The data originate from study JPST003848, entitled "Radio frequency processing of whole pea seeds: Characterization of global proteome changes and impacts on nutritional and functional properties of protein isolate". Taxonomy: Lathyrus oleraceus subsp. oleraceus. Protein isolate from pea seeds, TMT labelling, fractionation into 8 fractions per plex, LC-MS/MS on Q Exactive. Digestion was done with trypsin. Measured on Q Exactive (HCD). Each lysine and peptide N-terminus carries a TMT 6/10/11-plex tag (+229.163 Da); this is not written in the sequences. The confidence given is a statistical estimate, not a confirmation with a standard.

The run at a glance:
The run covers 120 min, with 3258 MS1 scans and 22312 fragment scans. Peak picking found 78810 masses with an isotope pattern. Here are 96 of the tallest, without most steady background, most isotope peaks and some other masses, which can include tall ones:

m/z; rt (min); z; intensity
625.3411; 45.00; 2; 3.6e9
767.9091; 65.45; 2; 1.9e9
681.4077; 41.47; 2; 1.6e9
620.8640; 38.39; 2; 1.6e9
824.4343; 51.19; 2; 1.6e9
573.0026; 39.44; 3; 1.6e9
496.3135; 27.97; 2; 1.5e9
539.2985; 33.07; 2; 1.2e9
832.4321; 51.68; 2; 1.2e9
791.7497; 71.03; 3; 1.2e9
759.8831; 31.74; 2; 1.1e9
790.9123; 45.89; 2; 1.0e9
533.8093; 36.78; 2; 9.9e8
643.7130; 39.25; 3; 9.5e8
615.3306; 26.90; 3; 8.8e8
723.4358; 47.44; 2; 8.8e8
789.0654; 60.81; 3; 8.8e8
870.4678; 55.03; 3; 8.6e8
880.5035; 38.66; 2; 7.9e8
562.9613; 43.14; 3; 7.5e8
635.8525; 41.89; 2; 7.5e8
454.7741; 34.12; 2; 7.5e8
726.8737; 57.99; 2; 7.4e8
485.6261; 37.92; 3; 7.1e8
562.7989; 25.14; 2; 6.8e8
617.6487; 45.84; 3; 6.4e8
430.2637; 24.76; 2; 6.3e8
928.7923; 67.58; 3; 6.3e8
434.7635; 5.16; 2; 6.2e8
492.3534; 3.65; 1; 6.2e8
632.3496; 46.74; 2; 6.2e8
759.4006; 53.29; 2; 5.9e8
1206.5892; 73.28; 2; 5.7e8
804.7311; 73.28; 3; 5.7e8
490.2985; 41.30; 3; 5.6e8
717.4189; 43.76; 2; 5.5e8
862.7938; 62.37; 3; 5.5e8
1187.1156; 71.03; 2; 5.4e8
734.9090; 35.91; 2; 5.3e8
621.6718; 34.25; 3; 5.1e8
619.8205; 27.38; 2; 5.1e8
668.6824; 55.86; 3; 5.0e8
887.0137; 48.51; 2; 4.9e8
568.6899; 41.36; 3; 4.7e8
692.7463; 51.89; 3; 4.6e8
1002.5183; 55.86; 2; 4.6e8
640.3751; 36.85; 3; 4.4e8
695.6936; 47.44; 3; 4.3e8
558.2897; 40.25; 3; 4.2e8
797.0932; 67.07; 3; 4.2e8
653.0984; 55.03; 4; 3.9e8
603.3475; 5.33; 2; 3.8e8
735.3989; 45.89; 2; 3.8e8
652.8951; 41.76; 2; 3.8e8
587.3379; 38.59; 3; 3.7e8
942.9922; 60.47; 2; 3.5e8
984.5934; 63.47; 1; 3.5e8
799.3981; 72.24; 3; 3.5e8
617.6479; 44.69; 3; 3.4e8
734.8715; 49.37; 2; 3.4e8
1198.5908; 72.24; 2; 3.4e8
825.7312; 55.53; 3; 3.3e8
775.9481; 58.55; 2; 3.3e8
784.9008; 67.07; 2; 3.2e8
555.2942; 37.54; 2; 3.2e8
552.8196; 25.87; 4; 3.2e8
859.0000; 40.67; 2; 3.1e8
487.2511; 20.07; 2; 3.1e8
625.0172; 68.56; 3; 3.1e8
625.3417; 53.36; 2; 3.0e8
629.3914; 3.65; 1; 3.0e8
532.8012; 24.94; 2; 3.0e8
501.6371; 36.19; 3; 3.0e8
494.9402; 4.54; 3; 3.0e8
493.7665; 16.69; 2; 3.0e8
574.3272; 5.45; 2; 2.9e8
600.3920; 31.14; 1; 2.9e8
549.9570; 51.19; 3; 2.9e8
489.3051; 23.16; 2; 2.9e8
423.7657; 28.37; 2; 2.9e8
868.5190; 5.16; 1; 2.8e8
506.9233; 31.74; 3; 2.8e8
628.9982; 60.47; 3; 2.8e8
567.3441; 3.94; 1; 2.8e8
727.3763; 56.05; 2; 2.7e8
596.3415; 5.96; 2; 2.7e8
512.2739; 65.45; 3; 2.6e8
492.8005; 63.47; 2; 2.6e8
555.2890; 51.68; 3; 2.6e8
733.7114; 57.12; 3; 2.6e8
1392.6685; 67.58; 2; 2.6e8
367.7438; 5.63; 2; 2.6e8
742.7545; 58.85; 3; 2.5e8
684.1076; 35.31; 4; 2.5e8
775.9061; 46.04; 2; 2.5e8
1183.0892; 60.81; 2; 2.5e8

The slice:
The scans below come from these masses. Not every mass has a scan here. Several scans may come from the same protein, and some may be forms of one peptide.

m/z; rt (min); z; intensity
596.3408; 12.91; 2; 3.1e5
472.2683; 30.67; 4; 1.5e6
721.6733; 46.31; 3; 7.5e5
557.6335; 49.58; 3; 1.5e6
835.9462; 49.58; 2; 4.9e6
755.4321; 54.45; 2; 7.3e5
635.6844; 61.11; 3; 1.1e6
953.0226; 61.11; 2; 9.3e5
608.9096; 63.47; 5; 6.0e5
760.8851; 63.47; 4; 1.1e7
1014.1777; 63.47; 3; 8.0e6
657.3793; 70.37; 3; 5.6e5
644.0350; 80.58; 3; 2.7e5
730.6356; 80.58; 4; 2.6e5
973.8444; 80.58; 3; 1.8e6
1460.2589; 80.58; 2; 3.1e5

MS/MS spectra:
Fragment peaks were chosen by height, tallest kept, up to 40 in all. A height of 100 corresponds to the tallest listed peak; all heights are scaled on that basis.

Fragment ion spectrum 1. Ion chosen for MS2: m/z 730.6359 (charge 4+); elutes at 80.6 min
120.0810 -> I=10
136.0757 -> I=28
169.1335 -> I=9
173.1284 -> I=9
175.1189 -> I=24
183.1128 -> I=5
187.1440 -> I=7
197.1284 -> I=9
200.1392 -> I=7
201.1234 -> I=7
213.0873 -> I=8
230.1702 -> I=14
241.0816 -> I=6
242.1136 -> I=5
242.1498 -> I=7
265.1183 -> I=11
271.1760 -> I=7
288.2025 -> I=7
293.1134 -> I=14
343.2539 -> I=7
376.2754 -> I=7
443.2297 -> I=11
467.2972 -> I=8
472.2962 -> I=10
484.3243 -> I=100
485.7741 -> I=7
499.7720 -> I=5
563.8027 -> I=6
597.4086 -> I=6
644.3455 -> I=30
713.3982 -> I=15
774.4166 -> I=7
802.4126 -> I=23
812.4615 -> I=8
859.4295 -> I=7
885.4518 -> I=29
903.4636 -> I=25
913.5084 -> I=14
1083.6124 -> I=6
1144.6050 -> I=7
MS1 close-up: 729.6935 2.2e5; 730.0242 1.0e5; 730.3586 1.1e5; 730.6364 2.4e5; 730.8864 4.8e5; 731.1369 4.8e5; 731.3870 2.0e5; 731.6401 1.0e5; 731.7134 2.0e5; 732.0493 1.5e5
Call: LEGDSATIQVYEETAGLTVNDPVLR
Est. probability: 0.99
Other possibilities: none close
Fragment matches: 484.3243: y4, 644.3455: b4, 885.4518: b7-18, 136.0757: immonium Y, 903.4636: b7, 175.1189: y1, 802.4126: b6, 713.3982: y6, 230.1702: tag ion, 293.1134: int. YE, 913.5084: y8, 265.1183: int. YE-28, 472.2962: b2, 173.1284: int. TV-28, 197.1284: int. PV, 169.1335: int. PV-28, 467.2972: y4-17, 812.4615: y7, 213.0873: int. DP, 343.2539: b1, 1144.6050: b9, 288.2025: y2, 201.1234: int. TV, 774.4166: a6, 242.1498: int. IQ, 271.1760: y2-17, 1083.6124: y10, 183.1128: int. TV-18

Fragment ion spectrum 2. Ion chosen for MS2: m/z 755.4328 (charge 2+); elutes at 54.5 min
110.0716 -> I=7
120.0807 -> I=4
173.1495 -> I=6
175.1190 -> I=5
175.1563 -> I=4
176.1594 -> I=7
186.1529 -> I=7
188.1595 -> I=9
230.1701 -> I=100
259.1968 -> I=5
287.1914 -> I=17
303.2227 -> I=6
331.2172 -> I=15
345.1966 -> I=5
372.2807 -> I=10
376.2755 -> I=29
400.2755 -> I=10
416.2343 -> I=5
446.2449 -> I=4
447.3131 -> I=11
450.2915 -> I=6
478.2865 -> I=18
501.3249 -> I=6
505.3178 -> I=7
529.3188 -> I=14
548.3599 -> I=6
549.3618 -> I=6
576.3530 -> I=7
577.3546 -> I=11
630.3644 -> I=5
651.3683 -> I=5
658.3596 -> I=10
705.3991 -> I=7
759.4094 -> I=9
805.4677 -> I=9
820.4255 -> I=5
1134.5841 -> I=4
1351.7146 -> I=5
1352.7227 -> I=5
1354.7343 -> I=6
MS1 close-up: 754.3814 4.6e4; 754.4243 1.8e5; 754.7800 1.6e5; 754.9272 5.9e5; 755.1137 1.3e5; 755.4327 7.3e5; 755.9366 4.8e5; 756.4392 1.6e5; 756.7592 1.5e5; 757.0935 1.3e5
Call: TFVLDEAEK
Est. probability: 0.99
Other possibilities: none close
Fragment matches: 230.1701: tag ion, 376.2755: y1, 478.2865: b2, 331.2172: b1, 577.3546: b3, 805.4677: b5, 705.3991: y4, 576.3530: y3, 505.3178: y2, 303.2227: a1, 549.3618: a3, 450.2915: a2, 820.4255: y5, 120.0807: immonium F, 1134.5841: b8

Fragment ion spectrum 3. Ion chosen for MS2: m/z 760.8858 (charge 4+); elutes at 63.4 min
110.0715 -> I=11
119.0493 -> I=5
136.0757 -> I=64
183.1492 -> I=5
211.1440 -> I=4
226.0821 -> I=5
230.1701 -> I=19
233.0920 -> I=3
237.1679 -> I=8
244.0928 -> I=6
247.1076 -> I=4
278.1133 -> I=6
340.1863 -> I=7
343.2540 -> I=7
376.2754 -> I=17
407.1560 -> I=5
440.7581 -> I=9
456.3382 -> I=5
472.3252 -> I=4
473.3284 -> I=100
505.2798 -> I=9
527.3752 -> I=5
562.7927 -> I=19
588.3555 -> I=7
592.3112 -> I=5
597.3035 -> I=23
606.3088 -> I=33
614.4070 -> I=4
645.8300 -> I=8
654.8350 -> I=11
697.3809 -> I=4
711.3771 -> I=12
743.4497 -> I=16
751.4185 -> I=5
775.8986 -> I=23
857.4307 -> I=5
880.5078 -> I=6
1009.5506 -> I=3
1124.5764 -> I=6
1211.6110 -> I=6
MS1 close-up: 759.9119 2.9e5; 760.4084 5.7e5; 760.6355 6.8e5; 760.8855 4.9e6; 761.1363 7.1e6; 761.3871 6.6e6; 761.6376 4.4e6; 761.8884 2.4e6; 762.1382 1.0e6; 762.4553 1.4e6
Call: IIASEHEDSPLEYNEYAVYDPK
Est. probability: 0.99
Other possibilities: none close
Fragment matches: 473.3284: y2, 136.0757: immonium Y, 606.3088: b9^2+, 775.8986: b12^2+, 597.3035: b9-18^2+, 230.1701: tag ion, 562.7927: b8^2+, 376.2754: y1, 743.4497: b5, 711.3771: b11^2+, 654.8350: b10^2+, 110.0715: immonium H, 440.7581: b6^2+, 505.2798: b7^2+, 645.8300: b10-18^2+, 237.1679: y2^2+, 340.1863: int. PLE, 588.3555: y3, 343.2540: b1, 1124.5764: b8, 1211.6110: b9, 278.1133: int. YN, 880.5078: b6, 244.0928: int. NE, 183.1492: int. PL-28, 226.0821: int. NE-18, 456.3382: b2, 751.4185: y4, 857.4307: b13^2+, 527.3752: b3, 407.1560: int. EYN, 614.4070: b4, 211.1440: int. PL, 1009.5506: b7

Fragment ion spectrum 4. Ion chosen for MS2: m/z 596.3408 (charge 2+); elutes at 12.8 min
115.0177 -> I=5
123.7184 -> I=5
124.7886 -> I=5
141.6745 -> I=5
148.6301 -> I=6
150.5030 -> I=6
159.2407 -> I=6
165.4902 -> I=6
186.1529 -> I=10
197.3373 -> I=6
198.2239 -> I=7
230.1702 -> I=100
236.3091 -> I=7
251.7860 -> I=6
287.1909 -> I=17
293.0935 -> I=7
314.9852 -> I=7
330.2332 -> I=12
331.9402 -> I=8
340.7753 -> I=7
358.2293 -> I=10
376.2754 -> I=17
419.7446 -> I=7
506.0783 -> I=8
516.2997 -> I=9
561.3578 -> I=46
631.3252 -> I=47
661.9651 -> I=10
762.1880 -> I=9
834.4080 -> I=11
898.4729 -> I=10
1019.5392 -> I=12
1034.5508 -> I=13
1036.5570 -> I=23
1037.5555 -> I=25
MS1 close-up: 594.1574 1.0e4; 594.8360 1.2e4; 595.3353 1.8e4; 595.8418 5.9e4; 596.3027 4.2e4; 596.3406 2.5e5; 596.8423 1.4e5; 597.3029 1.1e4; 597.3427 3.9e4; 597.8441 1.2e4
Call: GAGTDGQK
Est. probability: 0.60
Other possibilities: none close
Fragment matches: 230.1702: tag ion, 631.3252: b5, 561.3578: y3, 376.2754: y1, 287.1909: b1, 330.2332: a2, 358.2293: b2, 516.2997: b4

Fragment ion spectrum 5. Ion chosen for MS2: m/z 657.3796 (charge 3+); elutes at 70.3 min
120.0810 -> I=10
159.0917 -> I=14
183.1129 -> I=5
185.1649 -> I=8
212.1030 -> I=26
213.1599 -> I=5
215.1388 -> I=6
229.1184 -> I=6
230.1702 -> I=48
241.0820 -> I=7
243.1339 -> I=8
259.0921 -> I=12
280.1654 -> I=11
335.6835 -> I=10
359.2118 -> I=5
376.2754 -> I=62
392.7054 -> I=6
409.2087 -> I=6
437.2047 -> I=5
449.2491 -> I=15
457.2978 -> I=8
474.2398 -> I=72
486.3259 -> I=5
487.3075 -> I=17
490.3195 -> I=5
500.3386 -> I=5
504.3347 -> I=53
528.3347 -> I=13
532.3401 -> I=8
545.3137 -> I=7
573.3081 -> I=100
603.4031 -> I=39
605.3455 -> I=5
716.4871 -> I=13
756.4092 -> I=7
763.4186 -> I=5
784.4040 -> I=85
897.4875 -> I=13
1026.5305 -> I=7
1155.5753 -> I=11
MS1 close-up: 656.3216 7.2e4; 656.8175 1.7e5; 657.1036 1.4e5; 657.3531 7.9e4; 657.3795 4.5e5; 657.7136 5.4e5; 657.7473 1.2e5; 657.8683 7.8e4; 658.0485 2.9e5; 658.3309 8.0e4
Call: EDVPNLEEVIVQK
Est. probability: 0.99
Other possibilities: none close
Fragment matches: 573.3081: b3, 784.4040: b5, 474.2398: b2, 376.2754: y1, 504.3347: y2, 230.1702: tag ion, 603.4031: y3, 212.1030: int. PN, 487.3075: y2-17, 897.4875: b6, 716.4871: y4, 259.0921: int. EE, 1155.5753: b8, 243.1339: int. LE, 185.1649: int. VI-28, 545.3137: a3, 756.4092: a5, 241.0820: int. EE-18, 1026.5305: b7, 215.1388: int. LE-28, 229.1184: int. EV, 213.1599: int. VI, 486.3259: y2-18, 359.2118: b1

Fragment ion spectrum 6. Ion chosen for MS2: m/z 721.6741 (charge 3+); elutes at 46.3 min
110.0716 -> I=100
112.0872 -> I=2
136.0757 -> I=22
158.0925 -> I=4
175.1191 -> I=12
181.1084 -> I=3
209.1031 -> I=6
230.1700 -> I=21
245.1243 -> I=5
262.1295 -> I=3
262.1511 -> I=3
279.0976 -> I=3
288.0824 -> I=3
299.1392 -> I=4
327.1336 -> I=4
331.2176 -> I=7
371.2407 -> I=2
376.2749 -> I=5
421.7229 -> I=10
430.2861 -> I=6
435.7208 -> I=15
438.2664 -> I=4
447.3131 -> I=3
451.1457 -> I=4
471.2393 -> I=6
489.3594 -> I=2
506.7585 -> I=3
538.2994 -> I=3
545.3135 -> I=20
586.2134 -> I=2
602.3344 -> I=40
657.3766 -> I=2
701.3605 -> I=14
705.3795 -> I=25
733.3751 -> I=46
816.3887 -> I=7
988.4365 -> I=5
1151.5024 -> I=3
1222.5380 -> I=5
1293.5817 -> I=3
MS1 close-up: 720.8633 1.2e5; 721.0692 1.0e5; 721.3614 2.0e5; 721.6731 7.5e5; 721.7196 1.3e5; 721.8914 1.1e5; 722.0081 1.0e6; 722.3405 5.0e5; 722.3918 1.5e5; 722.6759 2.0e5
Call: TVDGMHAAYGDDYYISR
Est. probability: 0.99
Other possibilities: none close
Fragment matches: 110.0716: immonium H, 733.3751: b5, 602.3344: b4, 705.3795: a5, 136.0757: immonium Y, 230.1700: tag ion, 545.3135: b3, 435.7208: b6^2+, 701.3605: y5, 175.1191: y1, 816.3887: y6, 331.2176: b1, 209.1031: int. HA, 471.2393: b7^2+, 430.2861: b2, 988.4365: y8, 1222.5380: y10, 245.1243: y2-17, 327.1336: int. YY, 451.1457: int. YGDD, 158.0925: y1-17, 299.1392: int. YY-28, 262.1511: y2, 1293.5817: y11, 181.1084: int. HA-28, 1151.5024: y9, 538.2994: y4, 506.7585: b8^2+, 279.0976: int. DY, 288.0824: int. GDD, 112.0872: immonium R-17

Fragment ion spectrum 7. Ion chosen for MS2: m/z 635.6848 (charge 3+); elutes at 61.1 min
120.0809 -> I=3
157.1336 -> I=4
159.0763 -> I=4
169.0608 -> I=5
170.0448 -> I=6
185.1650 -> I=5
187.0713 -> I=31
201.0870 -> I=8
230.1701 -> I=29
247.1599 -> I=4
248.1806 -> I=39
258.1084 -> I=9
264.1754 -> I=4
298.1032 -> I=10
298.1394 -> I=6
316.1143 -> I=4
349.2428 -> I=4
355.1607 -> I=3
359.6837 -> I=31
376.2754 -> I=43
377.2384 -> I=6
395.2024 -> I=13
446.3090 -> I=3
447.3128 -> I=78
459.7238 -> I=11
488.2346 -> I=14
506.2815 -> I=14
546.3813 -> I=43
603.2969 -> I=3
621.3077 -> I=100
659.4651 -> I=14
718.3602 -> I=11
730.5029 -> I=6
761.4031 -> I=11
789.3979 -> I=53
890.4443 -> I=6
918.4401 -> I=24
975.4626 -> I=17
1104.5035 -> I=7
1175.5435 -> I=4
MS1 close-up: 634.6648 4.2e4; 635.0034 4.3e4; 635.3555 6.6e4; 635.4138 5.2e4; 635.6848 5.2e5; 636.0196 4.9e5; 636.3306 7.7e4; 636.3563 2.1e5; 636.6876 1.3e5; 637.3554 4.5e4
Call: FEDPAEGEAALVAK
Est. probability: 0.99
Other possibilities: none close
Fragment matches: 621.3077: b3, 447.3128: y2, 789.3979: b5, 546.3813: y3, 376.2754: y1, 187.0713: int. EG, 230.1701: tag ion, 918.4401: b6, 975.4626: b7, 659.4651: y4, 506.2815: b2, 718.3602: b4, 761.4031: a5, 298.1032: int. EGE-18, 258.1084: int. AEG, 201.0870: int. AE, 1104.5035: b8, 730.5029: y5, 298.1394: int. PAE, 377.2384: b1, 890.4443: a6, 169.0608: int. EG-18, 316.1143: int. EGE, 159.0763: int. EG-28, 349.2428: a1, 1175.5435: b9, 120.0809: immonium F, 355.1607: int. PAEG, 603.2969: b3-18

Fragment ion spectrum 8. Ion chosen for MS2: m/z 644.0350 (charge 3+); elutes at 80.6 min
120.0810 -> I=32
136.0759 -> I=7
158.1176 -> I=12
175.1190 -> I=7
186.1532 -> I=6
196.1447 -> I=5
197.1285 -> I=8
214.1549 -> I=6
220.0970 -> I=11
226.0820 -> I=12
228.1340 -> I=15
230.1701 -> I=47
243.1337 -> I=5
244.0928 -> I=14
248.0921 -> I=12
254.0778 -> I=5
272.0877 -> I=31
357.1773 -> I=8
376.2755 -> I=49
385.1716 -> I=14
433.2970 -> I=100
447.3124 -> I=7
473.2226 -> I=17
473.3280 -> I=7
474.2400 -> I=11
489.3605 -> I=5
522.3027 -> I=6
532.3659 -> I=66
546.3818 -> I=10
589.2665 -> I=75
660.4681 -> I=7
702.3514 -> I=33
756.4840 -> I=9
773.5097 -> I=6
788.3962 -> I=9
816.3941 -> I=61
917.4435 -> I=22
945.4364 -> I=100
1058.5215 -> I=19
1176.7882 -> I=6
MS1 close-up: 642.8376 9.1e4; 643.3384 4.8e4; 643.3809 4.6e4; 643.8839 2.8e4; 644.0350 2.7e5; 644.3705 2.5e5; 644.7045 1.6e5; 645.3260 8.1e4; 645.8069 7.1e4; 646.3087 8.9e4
Call: EDDLNEIVQLVGK
Est. probability: 0.99
Other possibilities: none close
Fragment matches: 945.4364: b6, 433.2970: y2, 589.2665: b3, 532.3659: y3, 816.3941: b5, 376.2755: y1, 230.1701: tag ion, 702.3514: b4, 917.4435: a6, 1058.5215: b7, 228.1340: int. LN, 244.0928: int. NE, 226.0820: int. NE-18, 474.2400: b2, 756.4840: y5-17, 788.3962: a5, 357.1773: int. LNE, 773.5097: y5, 243.1337: int. EI

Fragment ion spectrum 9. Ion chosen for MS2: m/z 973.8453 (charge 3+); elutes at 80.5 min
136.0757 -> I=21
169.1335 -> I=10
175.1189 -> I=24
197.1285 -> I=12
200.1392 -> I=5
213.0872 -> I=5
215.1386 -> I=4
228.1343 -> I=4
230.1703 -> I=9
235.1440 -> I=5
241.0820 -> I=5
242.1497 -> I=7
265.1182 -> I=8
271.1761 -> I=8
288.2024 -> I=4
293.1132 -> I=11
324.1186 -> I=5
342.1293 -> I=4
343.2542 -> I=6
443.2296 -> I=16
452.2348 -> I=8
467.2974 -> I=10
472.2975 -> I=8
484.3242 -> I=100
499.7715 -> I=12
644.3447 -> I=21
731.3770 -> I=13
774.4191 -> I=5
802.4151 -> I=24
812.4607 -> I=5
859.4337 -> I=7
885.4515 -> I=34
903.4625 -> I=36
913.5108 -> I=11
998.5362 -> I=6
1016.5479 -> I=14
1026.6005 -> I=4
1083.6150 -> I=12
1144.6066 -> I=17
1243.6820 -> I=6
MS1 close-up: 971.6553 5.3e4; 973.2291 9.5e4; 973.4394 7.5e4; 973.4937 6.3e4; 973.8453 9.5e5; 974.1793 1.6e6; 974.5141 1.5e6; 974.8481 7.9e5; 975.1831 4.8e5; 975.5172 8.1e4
Same neutral mass as scan 1, at another charge and at about the same time. Shared peaks include that scan's b7, b9, y1, y2, y4, y7, y8 and y10.
Call: LEGDSATIQVYEETAGLTVNDPVLR
Est. probability: 0.99
Other possibilities: none close
Fragment matches: 484.3242: y4, 903.4625: b7, 885.4515: b7-18, 175.1189: y1, 802.4151: b6, 644.3447: b4, 136.0757: immonium Y, 1144.6066: b9, 1016.5479: b8, 731.3770: b5, 1083.6150: y10, 197.1285: int. PV, 293.1132: int. YE, 913.5108: y8, 169.1335: int. PV-28, 467.2974: y4-17, 230.1703: tag ion, 265.1182: int. YE-28, 472.2975: b2, 271.1761: y2-17, 242.1497: int. IQ, 998.5362: b8-18, 343.2542: b1, 1243.6820: b10, 774.4191: a6, 812.4607: y7, 200.1392: int. QV-28, 213.0872: int. DP, 228.1343: int. QV, 1026.6005: y9, 215.1386: int. TI, 288.2024: y2

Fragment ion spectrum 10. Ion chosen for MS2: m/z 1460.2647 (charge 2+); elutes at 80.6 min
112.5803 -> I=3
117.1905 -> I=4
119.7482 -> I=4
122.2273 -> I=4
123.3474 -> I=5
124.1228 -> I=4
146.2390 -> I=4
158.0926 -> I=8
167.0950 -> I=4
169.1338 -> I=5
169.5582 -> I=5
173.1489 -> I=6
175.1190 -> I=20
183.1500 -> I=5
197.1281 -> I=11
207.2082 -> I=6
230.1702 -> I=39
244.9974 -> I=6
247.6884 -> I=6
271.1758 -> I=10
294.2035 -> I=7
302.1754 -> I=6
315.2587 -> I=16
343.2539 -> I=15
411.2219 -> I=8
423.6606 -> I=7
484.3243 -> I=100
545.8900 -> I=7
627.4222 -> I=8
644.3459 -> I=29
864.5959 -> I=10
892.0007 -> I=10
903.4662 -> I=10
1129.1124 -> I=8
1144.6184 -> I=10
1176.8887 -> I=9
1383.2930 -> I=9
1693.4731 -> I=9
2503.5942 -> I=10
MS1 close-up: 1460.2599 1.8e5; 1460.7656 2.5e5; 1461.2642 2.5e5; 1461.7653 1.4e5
Same neutral mass as scan 1, in a different charge state and at about the same time. The peaks in common include scan 1's b1, b4, b7, y1 and y4.
Call: LEGDSATIQVYEETAGLTVNDPVLR
Est. probability: 0.90
Other possibilities: none close
Fragment matches: 484.3243: y4, 230.1702: tag ion, 644.3459: b4, 175.1190: y1, 315.2587: a1, 343.2539: b1, 197.1281: int. PV, 271.1758: y2-17, 903.4662: b7, 158.0926: y1-17, 169.1338: int. PV-28

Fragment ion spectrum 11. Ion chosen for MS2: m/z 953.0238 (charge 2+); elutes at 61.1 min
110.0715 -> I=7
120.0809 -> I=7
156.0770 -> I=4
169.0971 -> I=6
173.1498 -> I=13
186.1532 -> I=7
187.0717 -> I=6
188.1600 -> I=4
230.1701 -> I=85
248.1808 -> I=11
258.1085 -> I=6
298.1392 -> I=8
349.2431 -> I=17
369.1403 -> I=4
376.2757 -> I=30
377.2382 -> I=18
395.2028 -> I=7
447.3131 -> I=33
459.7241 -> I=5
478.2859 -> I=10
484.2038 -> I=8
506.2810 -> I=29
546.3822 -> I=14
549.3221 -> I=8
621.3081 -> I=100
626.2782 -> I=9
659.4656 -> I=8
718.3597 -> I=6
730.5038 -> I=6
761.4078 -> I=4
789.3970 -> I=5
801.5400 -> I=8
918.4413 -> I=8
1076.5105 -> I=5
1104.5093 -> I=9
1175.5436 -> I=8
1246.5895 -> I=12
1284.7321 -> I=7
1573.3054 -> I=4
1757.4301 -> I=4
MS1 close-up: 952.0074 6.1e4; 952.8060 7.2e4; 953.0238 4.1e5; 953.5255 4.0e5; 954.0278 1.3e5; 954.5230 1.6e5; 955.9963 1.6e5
The same neutral mass as scan 7, at another charge and at about the same time. Shared peaks include that scan's b6, b8, b9, y1, y2, y3, y4 and y5.
Call: FEDPAEGEAALVAK
Est. probability: 0.99
Other possibilities: none close
Fragment matches: 621.3081: b3, 230.1701: tag ion, 447.3131: y2, 376.2757: y1, 506.2810: b2, 377.2382: b1, 349.2431: a1, 546.3822: y3, 1246.5895: b10, 478.2859: a2, 1104.5093: b8, 1175.5436: b9, 659.4656: y4, 484.2038: int. PAEGE, 918.4413: b6, 298.1392: int. PAE, 801.5400: y6, 1284.7321: y11, 120.0809: immonium F, 258.1085: int. AEG, 169.0971: int. PA, 718.3597: b4, 187.0717: int. EG, 730.5038: y5, 789.3970: b5, 1076.5105: a8, 761.4078: a5

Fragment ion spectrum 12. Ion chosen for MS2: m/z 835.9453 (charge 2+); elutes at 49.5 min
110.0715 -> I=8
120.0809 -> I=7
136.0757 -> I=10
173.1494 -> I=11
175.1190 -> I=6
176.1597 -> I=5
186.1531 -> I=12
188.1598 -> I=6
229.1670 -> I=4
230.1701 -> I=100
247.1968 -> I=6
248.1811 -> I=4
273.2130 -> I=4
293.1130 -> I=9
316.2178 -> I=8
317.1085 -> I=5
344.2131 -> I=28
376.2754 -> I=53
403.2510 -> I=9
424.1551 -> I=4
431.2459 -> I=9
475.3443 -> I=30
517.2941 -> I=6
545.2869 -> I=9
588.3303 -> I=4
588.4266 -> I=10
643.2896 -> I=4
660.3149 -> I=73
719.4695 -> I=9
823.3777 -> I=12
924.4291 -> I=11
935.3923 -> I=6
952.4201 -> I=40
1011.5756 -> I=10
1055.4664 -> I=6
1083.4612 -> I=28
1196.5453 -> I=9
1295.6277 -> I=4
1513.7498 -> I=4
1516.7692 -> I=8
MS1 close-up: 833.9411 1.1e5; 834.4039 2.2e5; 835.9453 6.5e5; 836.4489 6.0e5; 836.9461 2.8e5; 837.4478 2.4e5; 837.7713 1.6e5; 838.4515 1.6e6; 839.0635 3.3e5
Call: NSNDYEMIVK
Est. probability: 0.99
Other possibilities: none close
Fragment matches: 230.1701: tag ion, 660.3149: b4, 376.2754: y1, 952.4201: b6, 475.3443: y2, 344.2131: b1, 1083.4612: b7, 823.3777: b5, 924.4291: a6, 588.4266: y3, 136.0757: immonium Y, 1011.5756: y6, 545.2869: b3, 431.2459: b2, 719.4695: y4, 403.2510: a2, 293.1130: int. YE, 1196.5453: b8, 316.2178: a1, 1055.4664: a7, 517.2941: a3, 935.3923: b6-17, 317.1085: int. SND, 643.2896: b4-17, 424.1551: int. YEM

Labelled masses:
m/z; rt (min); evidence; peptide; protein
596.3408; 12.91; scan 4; GAGTDGQK (uncertain); V-type proton ATPase catalytic subunit A (A0A9D4VYX9), if the peptide is right
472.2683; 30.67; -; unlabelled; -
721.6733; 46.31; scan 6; TVDGMHAAYGDDYYISR; soluble epoxide hydrolase (A0A9D4XQU0)
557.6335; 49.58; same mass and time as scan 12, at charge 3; NSNDYEMIVK; Poly [ADP-ribose] polymerase (A0A9D4VTX5)
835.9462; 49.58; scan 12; NSNDYEMIVK; Poly [ADP-ribose] polymerase (A0A9D4VTX5)
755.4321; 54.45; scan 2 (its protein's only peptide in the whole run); TFVLDEAEK; Protein disulfide-isomerase 5-1 (A0A9D4X2U9) (rests on one peptide)
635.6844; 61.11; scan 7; FEDPAEGEAALVAK; V-type proton ATPase catalytic subunit A (A0A9D4VYX9)
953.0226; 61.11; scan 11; FEDPAEGEAALVAK; V-type proton ATPase catalytic subunit A (A0A9D4VYX9)
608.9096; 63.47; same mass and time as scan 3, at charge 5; IIASEHEDSPLEYNEYAVYDPK; Poly [ADP-ribose] polymerase (A0A9D4VTX5)
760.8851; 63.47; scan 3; IIASEHEDSPLEYNEYAVYDPK; Poly [ADP-ribose] polymerase (A0A9D4VTX5)
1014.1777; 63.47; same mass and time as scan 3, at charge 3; IIASEHEDSPLEYNEYAVYDPK; Poly [ADP-ribose] polymerase (A0A9D4VTX5)
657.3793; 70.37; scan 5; EDVPNLEEVIVQK; soluble epoxide hydrolase (A0A9D4XQU0)
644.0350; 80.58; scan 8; EDDLNEIVQLVGK; V-type proton ATPase catalytic subunit A (A0A9D4VYX9)
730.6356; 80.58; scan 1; LEGDSATIQVYEETAGLTVNDPVLR; V-type proton ATPase catalytic subunit A (A0A9D4VYX9)
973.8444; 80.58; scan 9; LEGDSATIQVYEETAGLTVNDPVLR; V-type proton ATPase catalytic subunit A (A0A9D4VYX9)
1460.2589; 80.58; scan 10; LEGDSATIQVYEETAGLTVNDPVLR; V-type proton ATPase catalytic subunit A (A0A9D4VYX9)

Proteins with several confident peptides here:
- Scans 1, 7, 8, 9, 10 and 11: 3 peptides of V-type proton ATPase catalytic subunit A (KIW84_076861, A0A9D4VYX9). These scans cover residues 60-84, 489-501 and 590-603 of its 623 residues. Scan 4 may belong here too.
- Scans 3 and 12: 2 peptides of Poly [ADP-ribose] polymerase (KIW84_074439, A0A9D4VTX5). These scans cover residues 597-606 and 769-790 of its 813 residues.
- Scans 5 and 6: 2 peptides of soluble epoxide hydrolase (KIW84_030581, A0A9D4XQU0). These scans cover residues 138-154 and 282-294 of its 319 residues.